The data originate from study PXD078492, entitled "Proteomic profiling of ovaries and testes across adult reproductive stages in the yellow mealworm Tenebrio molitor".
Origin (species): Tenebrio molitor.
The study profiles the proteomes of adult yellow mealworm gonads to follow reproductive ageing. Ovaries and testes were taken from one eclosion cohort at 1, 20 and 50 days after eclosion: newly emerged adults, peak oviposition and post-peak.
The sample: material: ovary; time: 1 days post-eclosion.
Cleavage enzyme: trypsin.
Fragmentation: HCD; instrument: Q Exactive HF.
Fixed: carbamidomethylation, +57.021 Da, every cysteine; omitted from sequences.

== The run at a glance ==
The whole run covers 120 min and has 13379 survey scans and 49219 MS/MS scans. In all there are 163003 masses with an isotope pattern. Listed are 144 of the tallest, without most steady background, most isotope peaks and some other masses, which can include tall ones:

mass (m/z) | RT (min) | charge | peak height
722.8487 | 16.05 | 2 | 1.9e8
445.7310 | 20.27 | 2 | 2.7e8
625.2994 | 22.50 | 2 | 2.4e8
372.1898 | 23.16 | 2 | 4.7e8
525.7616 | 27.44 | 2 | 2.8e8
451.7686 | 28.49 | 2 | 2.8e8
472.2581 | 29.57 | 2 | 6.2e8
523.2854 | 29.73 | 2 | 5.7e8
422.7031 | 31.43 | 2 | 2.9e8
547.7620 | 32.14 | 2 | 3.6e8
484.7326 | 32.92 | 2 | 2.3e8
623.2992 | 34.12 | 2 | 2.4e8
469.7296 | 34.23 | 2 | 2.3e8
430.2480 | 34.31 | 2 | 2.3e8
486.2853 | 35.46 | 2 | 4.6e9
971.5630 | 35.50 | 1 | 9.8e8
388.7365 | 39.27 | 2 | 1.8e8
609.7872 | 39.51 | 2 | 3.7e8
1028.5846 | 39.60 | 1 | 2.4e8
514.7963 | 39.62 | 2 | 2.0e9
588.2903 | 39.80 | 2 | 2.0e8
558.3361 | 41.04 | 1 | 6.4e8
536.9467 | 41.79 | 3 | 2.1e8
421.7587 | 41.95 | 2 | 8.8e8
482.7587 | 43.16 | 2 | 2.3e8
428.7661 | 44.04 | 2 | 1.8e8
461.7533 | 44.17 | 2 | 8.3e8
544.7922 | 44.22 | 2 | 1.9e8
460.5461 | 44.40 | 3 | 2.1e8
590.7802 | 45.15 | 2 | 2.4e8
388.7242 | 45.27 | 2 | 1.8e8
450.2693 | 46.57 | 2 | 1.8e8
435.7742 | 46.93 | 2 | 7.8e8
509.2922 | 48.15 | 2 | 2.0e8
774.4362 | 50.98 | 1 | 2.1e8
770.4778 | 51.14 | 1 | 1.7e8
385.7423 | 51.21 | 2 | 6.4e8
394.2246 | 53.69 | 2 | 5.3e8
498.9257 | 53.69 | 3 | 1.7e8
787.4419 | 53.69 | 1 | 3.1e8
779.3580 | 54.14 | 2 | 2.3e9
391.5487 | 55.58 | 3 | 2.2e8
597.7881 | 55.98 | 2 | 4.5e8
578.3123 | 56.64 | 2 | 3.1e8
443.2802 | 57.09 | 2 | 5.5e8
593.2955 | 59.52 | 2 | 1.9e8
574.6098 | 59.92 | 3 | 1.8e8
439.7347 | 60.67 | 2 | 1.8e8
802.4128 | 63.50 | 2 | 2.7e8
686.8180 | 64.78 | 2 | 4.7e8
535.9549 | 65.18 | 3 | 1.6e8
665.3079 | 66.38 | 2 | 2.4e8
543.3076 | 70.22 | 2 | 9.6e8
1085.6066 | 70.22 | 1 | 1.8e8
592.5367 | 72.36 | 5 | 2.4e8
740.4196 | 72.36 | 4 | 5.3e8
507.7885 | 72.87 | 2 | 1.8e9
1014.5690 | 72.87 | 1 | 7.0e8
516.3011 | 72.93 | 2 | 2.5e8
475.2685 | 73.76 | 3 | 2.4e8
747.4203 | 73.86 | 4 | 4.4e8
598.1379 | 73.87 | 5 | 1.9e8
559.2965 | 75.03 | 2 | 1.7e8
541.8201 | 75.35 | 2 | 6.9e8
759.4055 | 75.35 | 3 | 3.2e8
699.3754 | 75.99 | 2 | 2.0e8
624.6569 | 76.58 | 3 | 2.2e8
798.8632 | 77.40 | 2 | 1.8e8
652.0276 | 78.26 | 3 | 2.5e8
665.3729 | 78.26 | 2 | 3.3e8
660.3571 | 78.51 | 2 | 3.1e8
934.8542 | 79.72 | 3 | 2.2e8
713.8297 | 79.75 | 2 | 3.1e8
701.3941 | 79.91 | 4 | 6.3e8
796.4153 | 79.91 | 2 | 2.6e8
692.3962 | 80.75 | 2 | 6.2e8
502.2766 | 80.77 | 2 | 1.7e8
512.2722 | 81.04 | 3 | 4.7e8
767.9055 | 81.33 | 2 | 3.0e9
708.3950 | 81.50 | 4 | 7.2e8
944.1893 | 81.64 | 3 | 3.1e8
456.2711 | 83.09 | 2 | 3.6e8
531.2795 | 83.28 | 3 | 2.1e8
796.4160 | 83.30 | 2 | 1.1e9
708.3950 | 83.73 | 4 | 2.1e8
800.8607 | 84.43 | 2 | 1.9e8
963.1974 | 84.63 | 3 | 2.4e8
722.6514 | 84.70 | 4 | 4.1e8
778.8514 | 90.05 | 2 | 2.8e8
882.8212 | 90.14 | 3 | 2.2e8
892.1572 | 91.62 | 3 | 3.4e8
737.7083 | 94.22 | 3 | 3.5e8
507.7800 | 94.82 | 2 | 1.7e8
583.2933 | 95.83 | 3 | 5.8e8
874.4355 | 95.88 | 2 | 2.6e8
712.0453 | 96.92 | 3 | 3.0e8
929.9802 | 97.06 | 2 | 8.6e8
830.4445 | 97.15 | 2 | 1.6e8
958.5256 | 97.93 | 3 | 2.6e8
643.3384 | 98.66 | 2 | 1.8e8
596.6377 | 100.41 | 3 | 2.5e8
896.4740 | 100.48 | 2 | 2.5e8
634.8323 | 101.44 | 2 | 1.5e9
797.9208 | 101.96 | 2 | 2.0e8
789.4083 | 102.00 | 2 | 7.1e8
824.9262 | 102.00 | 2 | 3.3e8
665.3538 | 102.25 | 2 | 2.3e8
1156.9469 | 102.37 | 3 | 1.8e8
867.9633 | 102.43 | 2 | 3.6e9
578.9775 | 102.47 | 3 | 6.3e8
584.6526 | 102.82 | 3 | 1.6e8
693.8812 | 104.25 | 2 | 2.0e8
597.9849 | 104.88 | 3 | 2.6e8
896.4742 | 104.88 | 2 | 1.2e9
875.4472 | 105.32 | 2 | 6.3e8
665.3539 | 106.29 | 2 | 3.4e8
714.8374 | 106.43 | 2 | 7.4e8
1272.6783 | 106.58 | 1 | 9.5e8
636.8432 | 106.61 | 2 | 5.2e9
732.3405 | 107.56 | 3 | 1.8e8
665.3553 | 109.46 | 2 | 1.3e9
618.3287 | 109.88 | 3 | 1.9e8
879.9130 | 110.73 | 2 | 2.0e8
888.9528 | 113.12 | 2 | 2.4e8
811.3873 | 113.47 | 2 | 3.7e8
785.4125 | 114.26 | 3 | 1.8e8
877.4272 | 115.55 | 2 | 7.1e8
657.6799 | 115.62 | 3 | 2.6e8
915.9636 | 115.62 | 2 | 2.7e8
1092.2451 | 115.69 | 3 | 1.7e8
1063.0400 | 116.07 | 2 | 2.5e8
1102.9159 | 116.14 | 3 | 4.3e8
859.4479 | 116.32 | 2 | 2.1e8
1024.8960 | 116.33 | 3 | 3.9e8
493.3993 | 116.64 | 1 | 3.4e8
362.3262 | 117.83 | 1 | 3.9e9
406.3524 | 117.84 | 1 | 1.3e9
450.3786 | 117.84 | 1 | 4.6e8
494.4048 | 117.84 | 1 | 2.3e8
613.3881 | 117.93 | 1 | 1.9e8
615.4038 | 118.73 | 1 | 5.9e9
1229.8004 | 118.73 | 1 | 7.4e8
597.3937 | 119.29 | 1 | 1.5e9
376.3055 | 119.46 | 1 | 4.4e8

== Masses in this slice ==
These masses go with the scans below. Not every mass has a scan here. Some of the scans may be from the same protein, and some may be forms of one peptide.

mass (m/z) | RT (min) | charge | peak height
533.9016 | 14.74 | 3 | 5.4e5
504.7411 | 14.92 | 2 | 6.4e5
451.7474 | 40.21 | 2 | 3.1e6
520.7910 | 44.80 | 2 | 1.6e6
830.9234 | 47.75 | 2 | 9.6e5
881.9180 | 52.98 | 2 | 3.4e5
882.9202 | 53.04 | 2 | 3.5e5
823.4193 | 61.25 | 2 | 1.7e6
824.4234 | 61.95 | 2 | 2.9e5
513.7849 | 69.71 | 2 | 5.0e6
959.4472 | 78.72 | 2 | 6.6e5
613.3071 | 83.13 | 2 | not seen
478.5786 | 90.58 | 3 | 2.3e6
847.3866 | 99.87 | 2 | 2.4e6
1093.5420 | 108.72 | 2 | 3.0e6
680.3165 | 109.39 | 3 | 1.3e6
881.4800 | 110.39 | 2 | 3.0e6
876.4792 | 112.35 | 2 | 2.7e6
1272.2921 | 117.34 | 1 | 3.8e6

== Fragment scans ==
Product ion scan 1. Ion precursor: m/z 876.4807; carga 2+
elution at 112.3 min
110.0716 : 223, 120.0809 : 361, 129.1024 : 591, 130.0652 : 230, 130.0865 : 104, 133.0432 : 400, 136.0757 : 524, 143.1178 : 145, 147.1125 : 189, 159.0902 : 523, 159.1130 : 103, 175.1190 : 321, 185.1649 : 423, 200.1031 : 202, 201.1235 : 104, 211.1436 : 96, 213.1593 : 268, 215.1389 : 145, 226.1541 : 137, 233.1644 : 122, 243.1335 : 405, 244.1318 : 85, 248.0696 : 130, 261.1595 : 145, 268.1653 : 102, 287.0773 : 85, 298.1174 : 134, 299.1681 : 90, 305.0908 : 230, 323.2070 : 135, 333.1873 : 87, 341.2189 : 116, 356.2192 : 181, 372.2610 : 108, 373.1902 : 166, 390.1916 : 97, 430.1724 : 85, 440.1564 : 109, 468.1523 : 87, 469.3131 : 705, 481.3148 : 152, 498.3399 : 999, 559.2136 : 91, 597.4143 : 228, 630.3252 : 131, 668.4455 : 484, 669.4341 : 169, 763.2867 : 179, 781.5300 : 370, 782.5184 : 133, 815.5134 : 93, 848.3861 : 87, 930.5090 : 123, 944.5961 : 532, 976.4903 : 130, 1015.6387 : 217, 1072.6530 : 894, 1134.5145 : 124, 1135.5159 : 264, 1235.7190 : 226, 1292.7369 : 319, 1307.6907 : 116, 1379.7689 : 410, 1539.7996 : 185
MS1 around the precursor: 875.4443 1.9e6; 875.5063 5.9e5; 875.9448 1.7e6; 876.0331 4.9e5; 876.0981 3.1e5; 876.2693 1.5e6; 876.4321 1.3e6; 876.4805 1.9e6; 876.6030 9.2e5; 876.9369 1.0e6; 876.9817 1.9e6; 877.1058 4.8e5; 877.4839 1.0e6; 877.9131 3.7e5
Assignment: IVCSGYGAYIAVPLLR
Certainty: 99%
From: Na(+)/K(+)-exchanging ATPase (GEV33_008709, A0A8J6HH08)
Matched peaks: 133.04 Imm-C(cam) | 136.08 Imm-Y | 175.12 y1+ | 185.16 a2+ | 211.14 int. PL | 213.16 b2+ | 248.07 int. CS | 268.17 int. AVP | 305.09 int. CSG | 373.19 b3+ | 468.15 int. CSGY | 481.31 y4-NH3+ | 498.34 y4+ | 597.41 y5+ | 668.45 y6+ | 781.53 y7+ | 944.60 y8+ | 1015.64 y9+ | 1072.65 y10+ | 1235.72 y11+ | 1292.74 y12+ | 1379.77 y13+ | 1539.80 y14+

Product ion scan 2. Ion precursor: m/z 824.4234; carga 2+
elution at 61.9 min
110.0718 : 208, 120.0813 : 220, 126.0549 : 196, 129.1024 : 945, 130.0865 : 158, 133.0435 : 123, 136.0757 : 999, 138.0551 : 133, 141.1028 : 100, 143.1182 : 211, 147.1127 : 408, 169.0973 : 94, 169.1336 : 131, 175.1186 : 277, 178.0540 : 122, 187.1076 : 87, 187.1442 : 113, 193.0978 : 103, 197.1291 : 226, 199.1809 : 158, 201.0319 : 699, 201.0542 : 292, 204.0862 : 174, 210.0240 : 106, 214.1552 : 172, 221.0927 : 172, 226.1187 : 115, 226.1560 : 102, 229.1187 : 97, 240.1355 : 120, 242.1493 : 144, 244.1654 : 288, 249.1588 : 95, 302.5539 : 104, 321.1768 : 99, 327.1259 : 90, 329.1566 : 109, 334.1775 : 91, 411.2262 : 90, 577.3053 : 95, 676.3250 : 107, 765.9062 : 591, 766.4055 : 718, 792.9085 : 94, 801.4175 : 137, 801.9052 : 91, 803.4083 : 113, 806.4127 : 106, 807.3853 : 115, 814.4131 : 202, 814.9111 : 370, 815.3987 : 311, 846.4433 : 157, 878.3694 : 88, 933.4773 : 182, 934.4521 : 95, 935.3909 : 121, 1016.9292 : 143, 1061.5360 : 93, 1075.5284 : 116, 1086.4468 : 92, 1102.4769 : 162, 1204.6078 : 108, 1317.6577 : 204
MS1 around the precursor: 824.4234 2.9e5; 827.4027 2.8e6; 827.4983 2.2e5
Assignment: QLLSETQGLNSDNVK isolated at M+2
Certainty: 55%
Other candidates: LSRQIDTVEMTEPK isolated at M+1, probability 10%
Different peptides fit this precursor.
From: Uncharacterized protein (GEV33_009334, A0A8J6L8D2), if the peptide is right
Matched peaks for the leading candidate: 129.10 y1-H2O+ | 130.09 y1-NH3+ | 147.11 y1+ | 214.16 a2+ | 242.15 b2+ | 676.33 y6+ | 814.41 precursor-H2O++ | 814.91 precursor-NH3++ | 1075.53 y10+

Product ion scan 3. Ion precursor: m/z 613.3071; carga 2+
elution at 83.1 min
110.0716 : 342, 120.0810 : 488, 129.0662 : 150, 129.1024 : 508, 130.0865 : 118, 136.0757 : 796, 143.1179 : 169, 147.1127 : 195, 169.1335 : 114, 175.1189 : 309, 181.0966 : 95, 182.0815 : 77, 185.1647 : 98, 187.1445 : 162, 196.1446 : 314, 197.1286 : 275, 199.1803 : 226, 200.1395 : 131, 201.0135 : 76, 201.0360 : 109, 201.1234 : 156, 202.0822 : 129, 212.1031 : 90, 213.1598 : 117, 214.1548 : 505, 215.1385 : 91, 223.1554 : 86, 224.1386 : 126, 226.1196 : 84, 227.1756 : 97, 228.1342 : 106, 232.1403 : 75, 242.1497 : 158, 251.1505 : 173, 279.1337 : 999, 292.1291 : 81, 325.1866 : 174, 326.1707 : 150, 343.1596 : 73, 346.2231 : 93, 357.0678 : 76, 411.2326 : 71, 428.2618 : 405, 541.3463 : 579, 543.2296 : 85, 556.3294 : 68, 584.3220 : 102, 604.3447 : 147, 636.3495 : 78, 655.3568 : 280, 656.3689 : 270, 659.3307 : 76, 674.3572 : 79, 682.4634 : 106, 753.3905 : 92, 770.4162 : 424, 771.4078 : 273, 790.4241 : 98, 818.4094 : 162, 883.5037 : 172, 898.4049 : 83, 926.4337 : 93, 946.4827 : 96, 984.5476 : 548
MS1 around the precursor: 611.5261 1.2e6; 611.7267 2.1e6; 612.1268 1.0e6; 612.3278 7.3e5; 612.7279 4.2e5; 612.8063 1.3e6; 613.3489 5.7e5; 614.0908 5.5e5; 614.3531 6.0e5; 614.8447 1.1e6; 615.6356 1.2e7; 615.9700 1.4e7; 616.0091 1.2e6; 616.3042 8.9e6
Assignment: unidentified

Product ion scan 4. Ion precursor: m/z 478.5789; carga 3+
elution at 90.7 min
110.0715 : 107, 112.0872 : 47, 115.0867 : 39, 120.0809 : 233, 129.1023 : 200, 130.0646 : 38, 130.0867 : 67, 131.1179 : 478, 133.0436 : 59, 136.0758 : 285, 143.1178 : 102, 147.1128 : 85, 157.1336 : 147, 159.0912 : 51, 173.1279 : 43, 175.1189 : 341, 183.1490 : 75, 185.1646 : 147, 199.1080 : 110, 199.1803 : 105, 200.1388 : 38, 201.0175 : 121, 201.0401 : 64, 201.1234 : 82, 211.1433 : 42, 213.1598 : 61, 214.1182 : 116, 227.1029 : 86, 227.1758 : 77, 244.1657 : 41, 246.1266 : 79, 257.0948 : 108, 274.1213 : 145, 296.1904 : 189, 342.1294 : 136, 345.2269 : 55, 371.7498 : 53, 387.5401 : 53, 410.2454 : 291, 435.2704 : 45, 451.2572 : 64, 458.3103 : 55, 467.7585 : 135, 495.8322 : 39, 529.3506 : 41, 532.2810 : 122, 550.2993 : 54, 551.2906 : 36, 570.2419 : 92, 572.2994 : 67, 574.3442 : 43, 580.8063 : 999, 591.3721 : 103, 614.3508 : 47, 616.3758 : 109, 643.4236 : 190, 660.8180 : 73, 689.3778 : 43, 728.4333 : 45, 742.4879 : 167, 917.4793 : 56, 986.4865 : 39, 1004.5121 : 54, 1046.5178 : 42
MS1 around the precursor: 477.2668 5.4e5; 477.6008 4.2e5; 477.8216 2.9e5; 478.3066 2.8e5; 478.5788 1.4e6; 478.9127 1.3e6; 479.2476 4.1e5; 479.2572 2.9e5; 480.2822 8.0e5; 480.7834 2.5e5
Assignment: LCPEDLDLFRR
Certainty: 99%
From: Multiple inositol polyphosphate phosphatase 1 (GEV33_012415, A0A8J6H952)
Matched peaks: 112.09 Imm-R-NH3 | 120.08 Imm-F | 133.04 Imm-C(cam) | 175.12 y1+ | 199.11 int. PE-CO | 227.10 int. PE | 246.13 a2+ | 274.12 b2+ | 296.19 y4++ | 342.13 int. PED | 387.54 y9+++ | 410.25 y6++ | 467.76 y7++ | 532.28 y8++ | 570.24 int. PEDLD | 574.34 y4-NH3+ | 580.81 y9++ | 591.37 y4+ | 660.82 y10++ | 689.38 y5-NH3+ | 917.48 y7-NH3+ | 1046.52 y8-NH3+

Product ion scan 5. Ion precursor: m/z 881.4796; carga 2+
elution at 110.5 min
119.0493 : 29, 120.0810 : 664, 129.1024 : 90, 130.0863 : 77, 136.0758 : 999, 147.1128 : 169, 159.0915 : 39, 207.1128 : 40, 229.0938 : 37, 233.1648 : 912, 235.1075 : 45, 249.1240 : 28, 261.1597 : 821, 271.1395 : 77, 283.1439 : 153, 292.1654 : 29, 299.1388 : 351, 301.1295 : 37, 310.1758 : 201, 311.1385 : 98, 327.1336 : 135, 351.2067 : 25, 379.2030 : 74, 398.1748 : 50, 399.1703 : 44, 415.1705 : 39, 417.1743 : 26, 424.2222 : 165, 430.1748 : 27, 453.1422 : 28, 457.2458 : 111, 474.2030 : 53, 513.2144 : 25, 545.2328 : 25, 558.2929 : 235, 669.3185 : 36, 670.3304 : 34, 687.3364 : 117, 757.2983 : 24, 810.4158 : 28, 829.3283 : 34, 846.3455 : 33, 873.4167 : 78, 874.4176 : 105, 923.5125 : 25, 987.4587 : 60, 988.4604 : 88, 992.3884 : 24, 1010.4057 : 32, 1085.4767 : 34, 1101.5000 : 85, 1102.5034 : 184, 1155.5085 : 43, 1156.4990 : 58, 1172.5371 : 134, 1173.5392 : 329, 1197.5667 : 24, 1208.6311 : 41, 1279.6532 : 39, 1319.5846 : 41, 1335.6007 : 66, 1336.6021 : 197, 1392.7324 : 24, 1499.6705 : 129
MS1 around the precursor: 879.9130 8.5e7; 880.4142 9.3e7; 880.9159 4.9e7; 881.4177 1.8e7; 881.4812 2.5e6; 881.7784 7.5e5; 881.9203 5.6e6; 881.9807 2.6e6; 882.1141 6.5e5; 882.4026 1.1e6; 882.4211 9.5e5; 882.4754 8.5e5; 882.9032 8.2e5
Assignment: NGVVIAGDILGSYGSLAR
Certainty: 35%
From: Na(+)/K(+)-exchanging ATPase (GEV33_008709, A0A8J6HH08), if the peptide is right
Matched peaks: 136.08 Imm-Y | 271.14 b3+ | 810.42 y8+ | 923.51 y9+ | 1208.63 y12+ | 1279.65 y13+ | 1392.73 y14+
Another precursor seems to contribute: LFYYANNWETFYK [z=2] - 147.11 y1+ | 261.16 b2+ | 310.18 y2+ | 424.22 b3+ | 457.25 y3+ | 558.29 y4+ | 687.34 y5+ | 873.42 y6+ | 987.46 y7+ | 1101.50 y8+ | 1172.54 y9+ | 1335.60 y10+

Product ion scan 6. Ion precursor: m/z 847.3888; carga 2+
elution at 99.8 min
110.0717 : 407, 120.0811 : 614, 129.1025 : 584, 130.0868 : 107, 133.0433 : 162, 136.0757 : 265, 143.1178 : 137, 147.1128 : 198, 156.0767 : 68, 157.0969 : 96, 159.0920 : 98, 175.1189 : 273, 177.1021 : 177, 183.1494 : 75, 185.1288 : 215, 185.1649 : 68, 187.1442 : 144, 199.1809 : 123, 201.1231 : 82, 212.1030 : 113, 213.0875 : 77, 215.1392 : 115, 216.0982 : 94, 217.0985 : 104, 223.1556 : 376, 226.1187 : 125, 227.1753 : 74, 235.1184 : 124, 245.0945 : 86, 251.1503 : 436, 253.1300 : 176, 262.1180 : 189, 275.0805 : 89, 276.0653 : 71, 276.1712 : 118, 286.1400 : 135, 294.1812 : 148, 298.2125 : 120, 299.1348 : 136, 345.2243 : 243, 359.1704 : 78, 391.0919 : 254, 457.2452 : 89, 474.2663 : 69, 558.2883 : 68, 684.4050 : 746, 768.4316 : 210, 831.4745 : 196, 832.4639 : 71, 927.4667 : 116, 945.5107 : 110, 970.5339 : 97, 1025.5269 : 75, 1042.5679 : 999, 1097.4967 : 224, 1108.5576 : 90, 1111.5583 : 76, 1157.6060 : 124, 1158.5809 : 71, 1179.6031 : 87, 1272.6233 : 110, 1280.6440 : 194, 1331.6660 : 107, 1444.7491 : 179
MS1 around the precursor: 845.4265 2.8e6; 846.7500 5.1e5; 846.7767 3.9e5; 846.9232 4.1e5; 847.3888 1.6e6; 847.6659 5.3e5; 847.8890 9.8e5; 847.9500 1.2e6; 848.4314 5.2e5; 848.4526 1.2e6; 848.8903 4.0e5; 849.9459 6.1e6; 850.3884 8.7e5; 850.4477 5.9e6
Assignment: FNCDDPNFPLEGLR
Certainty: 99%
From: Na(+)/K(+)-exchanging ATPase (GEV33_008709, A0A8J6HH08)
Matched peaks: 120.08 Imm-F | 133.04 Imm-C(cam) | 175.12 y1+ | 245.09 b2-NH3+ | 262.12 b2+ | 345.22 y3+ | 359.17 int. PNF | 391.09 int. CDD | 457.25 y4-NH3+ | 474.27 y4+ | 684.41 y6+ | 831.47 y7+ | 945.51 y8+ | 1042.57 y9+ | 1157.61 y10+ | 1272.62 y11+
Another precursor seems to contribute: HLLGYSQQPLTYFK [z=2] - 147.11 y1+ | 251.15 b2+ | 294.18 y2+ | 558.29 y4+ | 768.43 y6+ | 927.47 b8+ | 1331.67 y11+ | 1444.75 y12+

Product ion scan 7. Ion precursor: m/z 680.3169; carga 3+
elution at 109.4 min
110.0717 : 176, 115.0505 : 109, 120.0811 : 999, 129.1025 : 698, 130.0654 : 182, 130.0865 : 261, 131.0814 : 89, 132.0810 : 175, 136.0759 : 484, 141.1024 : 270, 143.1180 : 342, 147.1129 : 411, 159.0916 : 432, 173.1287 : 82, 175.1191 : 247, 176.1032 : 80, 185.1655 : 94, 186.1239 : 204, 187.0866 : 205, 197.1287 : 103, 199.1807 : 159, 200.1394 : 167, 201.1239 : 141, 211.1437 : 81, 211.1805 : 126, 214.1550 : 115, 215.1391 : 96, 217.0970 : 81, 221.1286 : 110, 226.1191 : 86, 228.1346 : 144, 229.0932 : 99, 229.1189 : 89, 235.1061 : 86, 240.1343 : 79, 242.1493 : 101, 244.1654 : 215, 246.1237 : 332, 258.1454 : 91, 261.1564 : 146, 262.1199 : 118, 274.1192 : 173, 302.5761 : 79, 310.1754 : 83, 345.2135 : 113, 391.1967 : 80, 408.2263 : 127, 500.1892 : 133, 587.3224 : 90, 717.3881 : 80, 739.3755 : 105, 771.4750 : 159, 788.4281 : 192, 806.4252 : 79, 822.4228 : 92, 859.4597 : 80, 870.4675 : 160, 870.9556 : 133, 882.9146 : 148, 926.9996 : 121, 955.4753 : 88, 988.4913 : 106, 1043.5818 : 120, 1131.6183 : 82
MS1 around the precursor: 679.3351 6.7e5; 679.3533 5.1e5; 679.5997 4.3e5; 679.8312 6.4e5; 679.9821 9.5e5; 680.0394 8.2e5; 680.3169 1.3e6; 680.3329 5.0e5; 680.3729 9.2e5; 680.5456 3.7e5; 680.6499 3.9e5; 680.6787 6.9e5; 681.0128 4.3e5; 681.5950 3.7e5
Assignment: SWDLDRPSPWCMVFNK isolated at M+1
Certainty: 60%
From: Multiple inositol polyphosphate phosphatase 1 (GEV33_012415, A0A8J6H952), if the peptide is right
Matched peaks: 120.08 Imm-F | 129.10 y1-H2O+ | 130.09 y1-NH3+ | 131.08 y2++ | 147.11 y1+ | 159.09 Imm-W | 246.12 a2+ | 261.16 y2+ | 274.12 b2+ | 391.20 y3-NH3+ | 408.23 y3+ | 882.91 y14++

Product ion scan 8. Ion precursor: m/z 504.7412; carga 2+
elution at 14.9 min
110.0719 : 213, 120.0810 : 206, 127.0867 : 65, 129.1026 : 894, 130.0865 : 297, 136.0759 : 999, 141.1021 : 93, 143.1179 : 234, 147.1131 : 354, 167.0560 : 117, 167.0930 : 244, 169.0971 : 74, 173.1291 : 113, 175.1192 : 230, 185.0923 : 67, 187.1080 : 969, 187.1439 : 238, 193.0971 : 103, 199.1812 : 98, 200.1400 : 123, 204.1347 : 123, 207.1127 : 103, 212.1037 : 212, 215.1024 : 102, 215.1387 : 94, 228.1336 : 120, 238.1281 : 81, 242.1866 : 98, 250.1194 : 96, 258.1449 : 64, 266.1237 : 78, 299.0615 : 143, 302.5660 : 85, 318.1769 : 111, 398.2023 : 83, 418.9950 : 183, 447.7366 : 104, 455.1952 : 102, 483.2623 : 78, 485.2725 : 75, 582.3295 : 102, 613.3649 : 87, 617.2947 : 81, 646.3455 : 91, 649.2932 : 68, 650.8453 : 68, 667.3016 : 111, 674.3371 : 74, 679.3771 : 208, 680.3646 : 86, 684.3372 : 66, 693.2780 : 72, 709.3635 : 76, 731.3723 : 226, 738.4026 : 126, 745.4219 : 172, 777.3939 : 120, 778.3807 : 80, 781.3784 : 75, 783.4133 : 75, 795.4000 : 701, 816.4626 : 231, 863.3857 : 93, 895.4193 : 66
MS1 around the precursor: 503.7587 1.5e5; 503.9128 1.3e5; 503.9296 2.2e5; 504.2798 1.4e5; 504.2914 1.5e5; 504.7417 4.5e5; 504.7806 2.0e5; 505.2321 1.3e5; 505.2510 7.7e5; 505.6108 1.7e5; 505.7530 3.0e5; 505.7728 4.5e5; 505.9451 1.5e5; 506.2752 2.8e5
Assignment: GGYGNELNGK
Certainty: 85%
From: Multiple inositol polyphosphate phosphatase 1 (GEV33_012415, A0A8J6H952)
Matched peaks: 129.10 y1-H2O+ | 130.09 y1-NH3+ | 136.08 Imm-Y | 147.11 y1+ | 187.11 y2-NH3+ | 204.13 y2+ | 250.12 a3+ | 318.18 y3+ | 674.34 y6+ | 731.37 y7+

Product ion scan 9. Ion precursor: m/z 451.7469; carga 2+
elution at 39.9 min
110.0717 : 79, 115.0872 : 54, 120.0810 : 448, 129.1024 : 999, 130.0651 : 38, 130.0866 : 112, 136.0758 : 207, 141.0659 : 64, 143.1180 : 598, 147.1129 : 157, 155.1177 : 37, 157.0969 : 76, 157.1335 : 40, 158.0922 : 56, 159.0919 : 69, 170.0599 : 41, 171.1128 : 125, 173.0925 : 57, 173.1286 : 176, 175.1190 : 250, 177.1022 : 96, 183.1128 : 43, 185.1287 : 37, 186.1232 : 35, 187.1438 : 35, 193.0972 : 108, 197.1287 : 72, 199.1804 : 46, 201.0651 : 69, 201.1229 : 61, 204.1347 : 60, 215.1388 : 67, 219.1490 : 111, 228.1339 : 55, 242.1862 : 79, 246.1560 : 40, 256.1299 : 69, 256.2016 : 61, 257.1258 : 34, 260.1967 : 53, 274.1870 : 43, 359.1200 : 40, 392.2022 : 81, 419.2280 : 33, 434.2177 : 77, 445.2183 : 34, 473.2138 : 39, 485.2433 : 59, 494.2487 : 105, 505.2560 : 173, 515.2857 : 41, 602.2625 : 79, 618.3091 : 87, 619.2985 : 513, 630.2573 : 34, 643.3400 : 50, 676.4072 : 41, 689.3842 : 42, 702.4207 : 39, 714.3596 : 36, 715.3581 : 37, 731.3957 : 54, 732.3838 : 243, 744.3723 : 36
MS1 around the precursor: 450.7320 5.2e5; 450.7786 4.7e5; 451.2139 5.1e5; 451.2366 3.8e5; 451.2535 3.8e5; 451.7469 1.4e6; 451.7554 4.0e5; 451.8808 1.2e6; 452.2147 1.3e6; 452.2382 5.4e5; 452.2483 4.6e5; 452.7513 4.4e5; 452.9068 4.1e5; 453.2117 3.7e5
Assignment: GLINACVR
Certainty: 99%
From: Uncharacterized protein (GEV33_011551, A0A8J6HBJ1)
Matched peaks: 143.12 a2+ | 158.09 y1-NH3+ | 171.11 b2+ | 175.12 y1+ | 256.20 a3+ | 274.19 y2+ | 434.22 y3+ | 505.26 y4+ | 619.30 y5+ | 715.36 y6-NH3+ | 732.38 y6+

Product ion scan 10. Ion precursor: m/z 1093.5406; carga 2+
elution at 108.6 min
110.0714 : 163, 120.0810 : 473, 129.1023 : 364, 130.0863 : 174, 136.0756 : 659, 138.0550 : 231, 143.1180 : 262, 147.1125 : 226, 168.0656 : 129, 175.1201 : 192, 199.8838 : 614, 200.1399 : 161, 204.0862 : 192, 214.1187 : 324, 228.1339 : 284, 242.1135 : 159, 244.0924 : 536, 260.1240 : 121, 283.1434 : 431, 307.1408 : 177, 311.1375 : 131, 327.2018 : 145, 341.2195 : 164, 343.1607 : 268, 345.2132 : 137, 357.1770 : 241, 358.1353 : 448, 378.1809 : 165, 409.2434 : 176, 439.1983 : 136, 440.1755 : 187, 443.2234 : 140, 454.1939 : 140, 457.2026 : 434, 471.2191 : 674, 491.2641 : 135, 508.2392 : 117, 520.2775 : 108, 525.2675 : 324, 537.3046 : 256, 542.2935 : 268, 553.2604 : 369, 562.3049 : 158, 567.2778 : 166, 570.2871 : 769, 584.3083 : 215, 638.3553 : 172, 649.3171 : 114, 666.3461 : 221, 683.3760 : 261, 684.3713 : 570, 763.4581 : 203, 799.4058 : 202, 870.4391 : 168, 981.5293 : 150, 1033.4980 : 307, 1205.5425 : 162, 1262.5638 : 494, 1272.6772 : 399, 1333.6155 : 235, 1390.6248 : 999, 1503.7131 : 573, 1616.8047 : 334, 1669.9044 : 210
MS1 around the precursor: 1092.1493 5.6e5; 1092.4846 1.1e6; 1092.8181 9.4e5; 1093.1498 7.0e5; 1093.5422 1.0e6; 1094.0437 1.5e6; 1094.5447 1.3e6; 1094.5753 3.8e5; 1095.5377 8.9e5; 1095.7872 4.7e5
Assignment: VNENIILGAGGDYADFQYVK
Certainty: 99%
From: Na(+)/K(+)-exchanging ATPase (GEV33_008709, A0A8J6HH08)
Matched peaks: 120.08 Imm-F | 129.10 y1-H2O+ | 130.09 y1-NH3+ | 136.08 Imm-Y | 147.11 y1+ | 200.14 int. NI-CO | 214.12 b2+ | 228.13 int. NI | 244.09 int. NE | 341.22 int. NII | 343.16 b3+ | 357.18 int. ENI | 358.14 int. NEN | 409.24 y3+ | 439.20 b4-H2O+ | 440.18 b4-NH3+ | 457.20 b4+ | 471.22 int. NENI | 520.28 y4-NH3+ | 537.30 y4+ | 542.29 a5+ | 553.26 b5-NH3+ | 570.29 b5+ | 666.35 b6-NH3+ | 683.38 b6+ | 684.37 y5+ | 799.41 y6+ | 870.44 y7+ | 981.53 b10+ | 1033.50 y8+ | 1205.54 y10+ | 1262.56 y11+ | 1333.62 y12+ | 1390.62 y13+ | 1503.71 y14+ | 1616.80 y15+

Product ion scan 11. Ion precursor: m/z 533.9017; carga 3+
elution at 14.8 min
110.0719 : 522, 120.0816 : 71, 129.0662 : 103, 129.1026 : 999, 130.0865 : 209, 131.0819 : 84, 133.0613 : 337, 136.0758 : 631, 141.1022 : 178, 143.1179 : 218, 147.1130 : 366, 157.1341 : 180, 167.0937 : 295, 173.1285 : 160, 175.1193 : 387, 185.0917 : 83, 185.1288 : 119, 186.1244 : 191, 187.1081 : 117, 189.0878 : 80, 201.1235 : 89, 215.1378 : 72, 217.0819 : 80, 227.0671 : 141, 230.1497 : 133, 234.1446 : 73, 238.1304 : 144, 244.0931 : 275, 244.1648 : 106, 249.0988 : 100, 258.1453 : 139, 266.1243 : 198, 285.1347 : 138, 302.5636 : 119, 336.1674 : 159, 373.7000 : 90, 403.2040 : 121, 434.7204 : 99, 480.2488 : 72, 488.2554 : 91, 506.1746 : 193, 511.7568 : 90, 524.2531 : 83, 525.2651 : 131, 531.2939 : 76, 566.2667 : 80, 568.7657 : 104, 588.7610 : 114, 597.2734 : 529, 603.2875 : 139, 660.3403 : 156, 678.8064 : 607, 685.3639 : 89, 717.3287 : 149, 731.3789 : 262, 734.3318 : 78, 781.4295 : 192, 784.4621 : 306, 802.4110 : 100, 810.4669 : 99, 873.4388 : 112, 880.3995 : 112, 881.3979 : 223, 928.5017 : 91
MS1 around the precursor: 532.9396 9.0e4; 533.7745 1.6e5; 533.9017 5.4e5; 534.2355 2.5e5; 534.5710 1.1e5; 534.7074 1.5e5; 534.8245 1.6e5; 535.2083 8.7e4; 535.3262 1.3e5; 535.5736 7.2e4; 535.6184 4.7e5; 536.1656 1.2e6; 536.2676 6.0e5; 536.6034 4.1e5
Assignment: DQYGGNRDQYGGNR
Certainty: 90%
From: Multiple inositol polyphosphate phosphatase 1 (GEV33_012415, A0A8J6H952)
Matched peaks: 136.08 Imm-Y | 175.12 y1+ | 227.07 b2-NH3+ | 244.09 b2+ | 403.20 y4+ | 566.27 y5+ | 568.77 y10++ | 588.76 y11-NH3++ | 597.27 y11++ | 678.81 y12++ | 734.33 y13-NH3++

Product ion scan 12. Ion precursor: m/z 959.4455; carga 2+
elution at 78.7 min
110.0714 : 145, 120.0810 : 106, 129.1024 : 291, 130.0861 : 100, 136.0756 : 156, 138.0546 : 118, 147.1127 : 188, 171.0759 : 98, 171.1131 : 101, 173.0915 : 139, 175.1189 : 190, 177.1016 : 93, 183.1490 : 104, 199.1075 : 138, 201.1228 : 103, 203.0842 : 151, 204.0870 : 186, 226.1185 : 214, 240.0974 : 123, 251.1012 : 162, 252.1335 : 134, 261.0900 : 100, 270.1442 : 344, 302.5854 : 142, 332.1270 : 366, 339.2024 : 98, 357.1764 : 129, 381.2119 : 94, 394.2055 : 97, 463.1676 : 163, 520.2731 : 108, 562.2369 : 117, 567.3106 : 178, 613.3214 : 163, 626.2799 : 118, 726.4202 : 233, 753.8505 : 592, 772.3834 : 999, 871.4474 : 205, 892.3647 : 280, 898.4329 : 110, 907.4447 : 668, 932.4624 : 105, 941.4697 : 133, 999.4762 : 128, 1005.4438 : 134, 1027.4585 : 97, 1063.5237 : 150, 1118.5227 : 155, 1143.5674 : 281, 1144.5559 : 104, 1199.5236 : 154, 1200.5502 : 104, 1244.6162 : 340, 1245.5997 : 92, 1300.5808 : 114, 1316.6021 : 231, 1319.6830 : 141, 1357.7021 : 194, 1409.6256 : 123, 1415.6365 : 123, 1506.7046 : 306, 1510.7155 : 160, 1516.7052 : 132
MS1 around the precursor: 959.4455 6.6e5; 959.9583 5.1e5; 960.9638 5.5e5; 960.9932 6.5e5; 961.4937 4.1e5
Assignment: DYQPLTAENYYQQQR isolated at M+1
Certainty: 60%
From: Multiple inositol polyphosphate phosphatase 1 (GEV33_012415, A0A8J6H952), if the peptide is right
Matched peaks: 136.08 Imm-Y | 175.12 y1+ | 251.10 a2+ | 261.09 b2-H2O+ | 999.48 y7+ | 1199.52 y9+ | 1300.58 y10+ | 1510.72 y12+

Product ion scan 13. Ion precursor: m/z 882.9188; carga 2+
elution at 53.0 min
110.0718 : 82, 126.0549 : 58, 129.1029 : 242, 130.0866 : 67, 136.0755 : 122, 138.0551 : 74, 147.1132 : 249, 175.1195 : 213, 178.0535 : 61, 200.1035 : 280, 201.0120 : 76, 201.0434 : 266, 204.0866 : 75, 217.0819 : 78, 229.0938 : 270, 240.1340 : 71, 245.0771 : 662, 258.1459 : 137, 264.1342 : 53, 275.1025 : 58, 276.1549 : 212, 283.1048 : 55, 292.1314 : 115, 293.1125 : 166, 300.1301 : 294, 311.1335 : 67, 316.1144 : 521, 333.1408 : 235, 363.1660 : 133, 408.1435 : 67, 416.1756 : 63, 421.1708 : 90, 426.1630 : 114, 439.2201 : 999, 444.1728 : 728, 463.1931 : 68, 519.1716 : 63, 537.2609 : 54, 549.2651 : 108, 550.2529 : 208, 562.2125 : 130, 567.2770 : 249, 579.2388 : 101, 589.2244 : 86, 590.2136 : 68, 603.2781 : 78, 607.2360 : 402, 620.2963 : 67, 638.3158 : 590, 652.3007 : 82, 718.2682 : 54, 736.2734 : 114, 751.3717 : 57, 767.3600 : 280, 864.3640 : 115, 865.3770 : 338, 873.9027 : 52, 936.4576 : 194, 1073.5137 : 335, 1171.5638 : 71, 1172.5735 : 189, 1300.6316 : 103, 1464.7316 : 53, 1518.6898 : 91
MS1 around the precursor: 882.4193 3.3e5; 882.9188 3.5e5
Assignment: NNAYQVHANVFNTDR isolated at M+2
Certainty: 99%
From: Multiple inositol polyphosphate phosphatase 1 (GEV33_012415, A0A8J6H952)
Matched peaks: 110.07 Imm-H | 136.08 Imm-Y | 175.12 y1+ | 229.09 b2+ | 283.10 b3-NH3+ | 300.13 b3+ | 463.19 b4+ | 537.26 y9++ | 652.30 y5+ | 751.37 y6+ | 936.46 y8+ | 1073.51 y9+ | 1172.57 y10+ | 1300.63 y11+

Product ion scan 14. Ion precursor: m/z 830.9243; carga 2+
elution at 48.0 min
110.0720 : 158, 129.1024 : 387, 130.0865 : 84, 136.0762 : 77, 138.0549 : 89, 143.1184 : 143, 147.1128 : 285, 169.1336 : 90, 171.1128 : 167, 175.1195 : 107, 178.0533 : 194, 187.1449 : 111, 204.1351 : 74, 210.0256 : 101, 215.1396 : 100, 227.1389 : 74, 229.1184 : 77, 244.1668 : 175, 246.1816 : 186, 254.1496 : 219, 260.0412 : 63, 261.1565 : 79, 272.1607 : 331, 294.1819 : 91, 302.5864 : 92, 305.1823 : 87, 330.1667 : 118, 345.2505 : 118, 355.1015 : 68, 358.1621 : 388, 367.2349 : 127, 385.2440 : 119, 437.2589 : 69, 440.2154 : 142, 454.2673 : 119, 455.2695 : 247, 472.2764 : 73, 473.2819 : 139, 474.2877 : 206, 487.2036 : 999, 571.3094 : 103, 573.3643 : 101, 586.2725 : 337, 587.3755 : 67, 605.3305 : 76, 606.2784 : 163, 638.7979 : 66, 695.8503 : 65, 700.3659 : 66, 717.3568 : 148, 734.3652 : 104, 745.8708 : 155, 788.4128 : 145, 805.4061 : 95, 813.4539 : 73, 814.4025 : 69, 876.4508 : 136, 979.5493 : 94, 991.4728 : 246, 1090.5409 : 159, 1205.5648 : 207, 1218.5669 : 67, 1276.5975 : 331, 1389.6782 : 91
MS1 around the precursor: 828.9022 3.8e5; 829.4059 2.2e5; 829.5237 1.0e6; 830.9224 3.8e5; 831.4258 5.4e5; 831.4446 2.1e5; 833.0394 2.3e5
Assignment: no confident match

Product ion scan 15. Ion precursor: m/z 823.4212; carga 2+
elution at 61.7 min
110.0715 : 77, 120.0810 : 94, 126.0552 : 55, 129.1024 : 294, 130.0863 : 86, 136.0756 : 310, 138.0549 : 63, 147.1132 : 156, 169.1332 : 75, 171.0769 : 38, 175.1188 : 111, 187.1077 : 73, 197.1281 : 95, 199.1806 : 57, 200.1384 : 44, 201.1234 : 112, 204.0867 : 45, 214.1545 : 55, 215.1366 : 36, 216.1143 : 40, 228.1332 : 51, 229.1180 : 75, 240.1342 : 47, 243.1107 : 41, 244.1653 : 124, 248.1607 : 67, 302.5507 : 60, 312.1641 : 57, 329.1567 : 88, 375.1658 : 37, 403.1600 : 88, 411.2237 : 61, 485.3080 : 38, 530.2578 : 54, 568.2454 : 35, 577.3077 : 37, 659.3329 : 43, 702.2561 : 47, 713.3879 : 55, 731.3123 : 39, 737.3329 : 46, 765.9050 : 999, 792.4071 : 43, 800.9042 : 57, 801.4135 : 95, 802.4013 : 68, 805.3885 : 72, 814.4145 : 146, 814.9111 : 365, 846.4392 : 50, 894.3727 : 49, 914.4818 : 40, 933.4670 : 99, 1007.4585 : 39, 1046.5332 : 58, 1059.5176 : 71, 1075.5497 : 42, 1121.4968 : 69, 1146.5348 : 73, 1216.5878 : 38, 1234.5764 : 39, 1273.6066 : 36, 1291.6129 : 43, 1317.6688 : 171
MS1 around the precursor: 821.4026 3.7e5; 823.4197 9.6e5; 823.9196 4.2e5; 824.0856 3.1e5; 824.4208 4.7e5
Assignment: QLLSETQGLNSDNVK
Certainty: 50%
From: Uncharacterized protein (GEV33_009334, A0A8J6L8D2), if the peptide is right
Matched peaks: 129.10 y1-H2O+ | 130.09 y1-NH3+ | 147.11 y1+ | 214.15 a2+ | 814.41 precursor-H2O++ | 814.91 precursor-NH3++ | 846.44 y8+ | 1075.55 y10+ | 1273.61 y12-H2O+ | 1291.61 y12+

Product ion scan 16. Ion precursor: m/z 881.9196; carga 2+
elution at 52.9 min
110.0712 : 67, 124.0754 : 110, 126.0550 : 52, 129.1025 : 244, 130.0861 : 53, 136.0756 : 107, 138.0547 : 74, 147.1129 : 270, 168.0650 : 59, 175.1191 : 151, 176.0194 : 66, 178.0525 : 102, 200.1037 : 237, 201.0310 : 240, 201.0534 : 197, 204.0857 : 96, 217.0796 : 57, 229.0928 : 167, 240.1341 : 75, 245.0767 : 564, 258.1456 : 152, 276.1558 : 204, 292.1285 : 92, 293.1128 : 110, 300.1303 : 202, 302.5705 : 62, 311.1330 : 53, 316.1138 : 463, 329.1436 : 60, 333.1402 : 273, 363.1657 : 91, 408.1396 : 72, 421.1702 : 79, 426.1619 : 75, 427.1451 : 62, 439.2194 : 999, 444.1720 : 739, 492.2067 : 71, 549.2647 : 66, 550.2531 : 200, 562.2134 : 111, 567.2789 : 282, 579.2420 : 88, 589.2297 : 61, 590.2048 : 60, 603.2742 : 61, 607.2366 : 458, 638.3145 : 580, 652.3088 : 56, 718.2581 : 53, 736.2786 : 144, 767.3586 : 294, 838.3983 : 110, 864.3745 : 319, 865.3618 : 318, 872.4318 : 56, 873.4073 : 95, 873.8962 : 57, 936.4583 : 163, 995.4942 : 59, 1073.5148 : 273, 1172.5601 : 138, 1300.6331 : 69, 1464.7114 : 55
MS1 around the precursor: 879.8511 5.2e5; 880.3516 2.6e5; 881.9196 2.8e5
Assignment: NNAYQVHANVFNTDR
Certainty: 90%
From: Multiple inositol polyphosphate phosphatase 1 (GEV33_012415, A0A8J6H952)
Matched peaks: 110.07 Imm-H | 136.08 Imm-Y | 175.12 y1+ | 229.09 b2+ | 300.13 b3+ | 652.31 y5+ | 873.41 precursor-NH3++ | 936.46 y8+ | 1073.51 y9+ | 1172.56 y10+ | 1300.63 y11+

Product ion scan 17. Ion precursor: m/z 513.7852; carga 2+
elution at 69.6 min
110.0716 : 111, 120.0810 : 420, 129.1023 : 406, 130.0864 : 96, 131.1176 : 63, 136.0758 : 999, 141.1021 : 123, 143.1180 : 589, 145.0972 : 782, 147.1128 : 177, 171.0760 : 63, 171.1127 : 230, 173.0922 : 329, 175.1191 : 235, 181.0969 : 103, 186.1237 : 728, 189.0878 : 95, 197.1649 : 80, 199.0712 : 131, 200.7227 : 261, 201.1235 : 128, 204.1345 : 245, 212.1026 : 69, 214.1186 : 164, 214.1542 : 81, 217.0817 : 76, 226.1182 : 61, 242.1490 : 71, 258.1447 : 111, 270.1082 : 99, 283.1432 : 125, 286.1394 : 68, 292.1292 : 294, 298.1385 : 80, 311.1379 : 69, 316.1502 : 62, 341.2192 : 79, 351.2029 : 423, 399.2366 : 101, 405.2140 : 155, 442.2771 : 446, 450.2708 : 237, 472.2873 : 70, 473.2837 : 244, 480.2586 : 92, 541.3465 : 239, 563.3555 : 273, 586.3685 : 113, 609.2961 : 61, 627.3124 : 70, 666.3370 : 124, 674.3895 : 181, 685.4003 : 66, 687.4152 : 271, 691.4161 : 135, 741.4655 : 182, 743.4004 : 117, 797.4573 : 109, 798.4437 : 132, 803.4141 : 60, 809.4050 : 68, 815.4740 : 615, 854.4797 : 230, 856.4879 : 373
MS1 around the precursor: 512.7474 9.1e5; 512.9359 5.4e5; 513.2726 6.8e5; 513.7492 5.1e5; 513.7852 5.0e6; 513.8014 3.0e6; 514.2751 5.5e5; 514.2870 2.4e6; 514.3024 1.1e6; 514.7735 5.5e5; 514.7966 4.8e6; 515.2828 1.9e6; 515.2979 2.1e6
Assignment: TAYQIVFGK
Certainty: 99%
From: Multiple inositol polyphosphate phosphatase 1 (GEV33_012415, A0A8J6H952)
Matched peaks: 120.08 Imm-F | 129.10 y1-H2O+ | 130.09 y1-NH3+ | 136.08 Imm-Y | 145.10 a2+ | 147.11 y1+ | 173.09 b2+ | 186.12 y2-H2O+ | 204.13 y2+ | 341.22 int. QIV | 351.20 y3+ | 405.21 int. YQI | 450.27 y4+ | 563.36 y5+ | 674.39 y6-NH3+ | 691.42 y6+ | 854.48 y7+
Another precursor seems to contribute: AVDSLVPIGR [z=2] - 171.11 b2+ | 175.12 y1+ | 286.14 b3+ | 442.28 y4+ | 541.35 y5+ | 741.47 y7+ | 856.49 y8+

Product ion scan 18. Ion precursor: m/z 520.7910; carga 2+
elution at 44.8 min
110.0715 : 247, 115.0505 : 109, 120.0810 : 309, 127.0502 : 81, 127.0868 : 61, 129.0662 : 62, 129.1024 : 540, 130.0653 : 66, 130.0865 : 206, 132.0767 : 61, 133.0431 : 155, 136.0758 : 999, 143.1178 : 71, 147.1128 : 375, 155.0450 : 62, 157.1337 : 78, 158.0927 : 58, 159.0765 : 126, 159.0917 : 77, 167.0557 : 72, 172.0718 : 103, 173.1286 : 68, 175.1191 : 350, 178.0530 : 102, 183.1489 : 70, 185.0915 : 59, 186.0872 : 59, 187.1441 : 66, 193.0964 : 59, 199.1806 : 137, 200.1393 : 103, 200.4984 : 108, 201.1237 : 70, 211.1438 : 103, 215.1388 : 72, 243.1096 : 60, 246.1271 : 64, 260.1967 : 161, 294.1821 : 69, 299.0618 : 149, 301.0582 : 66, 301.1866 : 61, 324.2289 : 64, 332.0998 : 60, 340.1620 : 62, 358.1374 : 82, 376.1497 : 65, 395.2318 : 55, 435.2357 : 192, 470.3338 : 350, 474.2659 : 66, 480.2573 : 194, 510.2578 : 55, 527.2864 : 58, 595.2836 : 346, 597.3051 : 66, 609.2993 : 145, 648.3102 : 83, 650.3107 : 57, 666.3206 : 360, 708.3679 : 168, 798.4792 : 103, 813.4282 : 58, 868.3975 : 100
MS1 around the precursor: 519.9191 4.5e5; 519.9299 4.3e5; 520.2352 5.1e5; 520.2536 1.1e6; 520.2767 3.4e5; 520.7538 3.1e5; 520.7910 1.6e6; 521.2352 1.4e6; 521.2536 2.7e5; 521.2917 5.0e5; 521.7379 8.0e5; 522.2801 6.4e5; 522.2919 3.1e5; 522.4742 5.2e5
Assignment: GGQDNVPILK
Certainty: 99%
From: Na(+)/K(+)-exchanging ATPase (GEV33_008709, A0A8J6HH08)
Matched peaks: 115.05 b2+ | 129.10 y1-H2O+ | 130.09 y1-NH3+ | 147.11 y1+ | 243.11 b3+ | 260.20 y2+ | 358.14 b4+ | 470.33 y4+ | 798.48 y7+
Another precursor seems to contribute: GNCLDSFAR [z=2] - 172.07 b2+ | 175.12 y1+ | 480.26 y4+ | 595.28 y5+ | 708.37 y6+ | 868.40 y7+

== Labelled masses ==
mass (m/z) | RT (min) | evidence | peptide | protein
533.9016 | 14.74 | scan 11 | DQYGGNRDQYGGNR | Multiple inositol polyphosphate phosphatase 1 (A0A8J6H952)
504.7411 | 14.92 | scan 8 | GGYGNELNGK | Multiple inositol polyphosphate phosphatase 1 (A0A8J6H952)
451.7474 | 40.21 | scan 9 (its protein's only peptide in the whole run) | GLINACVR | Uncharacterized protein (A0A8J6HBJ1) (rests on one peptide)
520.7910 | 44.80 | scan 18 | GGQDNVPILK | Na(+)/K(+)-exchanging ATPase (A0A8J6HH08)
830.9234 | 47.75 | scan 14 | not assigned | -
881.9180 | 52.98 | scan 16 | NNAYQVHANVFNTDR | Multiple inositol polyphosphate phosphatase 1 (A0A8J6H952)
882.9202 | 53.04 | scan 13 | NNAYQVHANVFNTDR isolated at M+2 | Multiple inositol polyphosphate phosphatase 1 (A0A8J6H952)
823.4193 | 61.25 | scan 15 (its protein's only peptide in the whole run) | QLLSETQGLNSDNVK (only a guess) | Uncharacterized protein (A0A8J6L8D2), if the peptide is right (rests on one peptide)
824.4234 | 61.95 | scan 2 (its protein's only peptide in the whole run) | QLLSETQGLNSDNVK isolated at M+2 (uncertain) | Uncharacterized protein (A0A8J6L8D2), if the peptide is right (rests on one peptide)
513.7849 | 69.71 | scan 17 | TAYQIVFGK | Multiple inositol polyphosphate phosphatase 1 (A0A8J6H952)
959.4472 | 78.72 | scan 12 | DYQPLTAENYYQQQR isolated at M+1 (uncertain) | Multiple inositol polyphosphate phosphatase 1 (A0A8J6H952), if the peptide is right
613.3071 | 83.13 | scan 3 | not assigned | -
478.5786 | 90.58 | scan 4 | LCPEDLDLFRR | Multiple inositol polyphosphate phosphatase 1 (A0A8J6H952)
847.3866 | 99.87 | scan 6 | FNCDDPNFPLEGLR | Na(+)/K(+)-exchanging ATPase (A0A8J6HH08)
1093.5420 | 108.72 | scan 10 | VNENIILGAGGDYADFQYVK | Na(+)/K(+)-exchanging ATPase (A0A8J6HH08)
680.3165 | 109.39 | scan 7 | SWDLDRPSPWCMVFNK isolated at M+1 (uncertain) | Multiple inositol polyphosphate phosphatase 1 (A0A8J6H952), if the peptide is right
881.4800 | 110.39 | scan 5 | NGVVIAGDILGSYGSLAR (only a guess) | Na(+)/K(+)-exchanging ATPase (A0A8J6HH08), if the peptide is right
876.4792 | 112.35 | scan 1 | IVCSGYGAYIAVPLLR | Na(+)/K(+)-exchanging ATPase (A0A8J6HH08)
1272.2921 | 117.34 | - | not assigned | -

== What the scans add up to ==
- Scans 1, 6, 10 and 18: 4 peptides of Na(+)/K(+)-exchanging ATPase (GEV33_008709, A0A8J6HH08). These scans cover residues 82-101, 173-188, 2844-2853 and 2980-2993 of its 3242 residues. Scan 5 may belong here too.
- Scans 4, 8, 11, 13, 16 and 17: 5 peptides of Multiple inositol polyphosphate phosphatase 1 (GEV33_012415, A0A8J6H952). These scans cover residues 268-281, 370-378, 439-449, 520-534 and 635-644 of its 805 residues. Scans 7 and 12 may belong here too.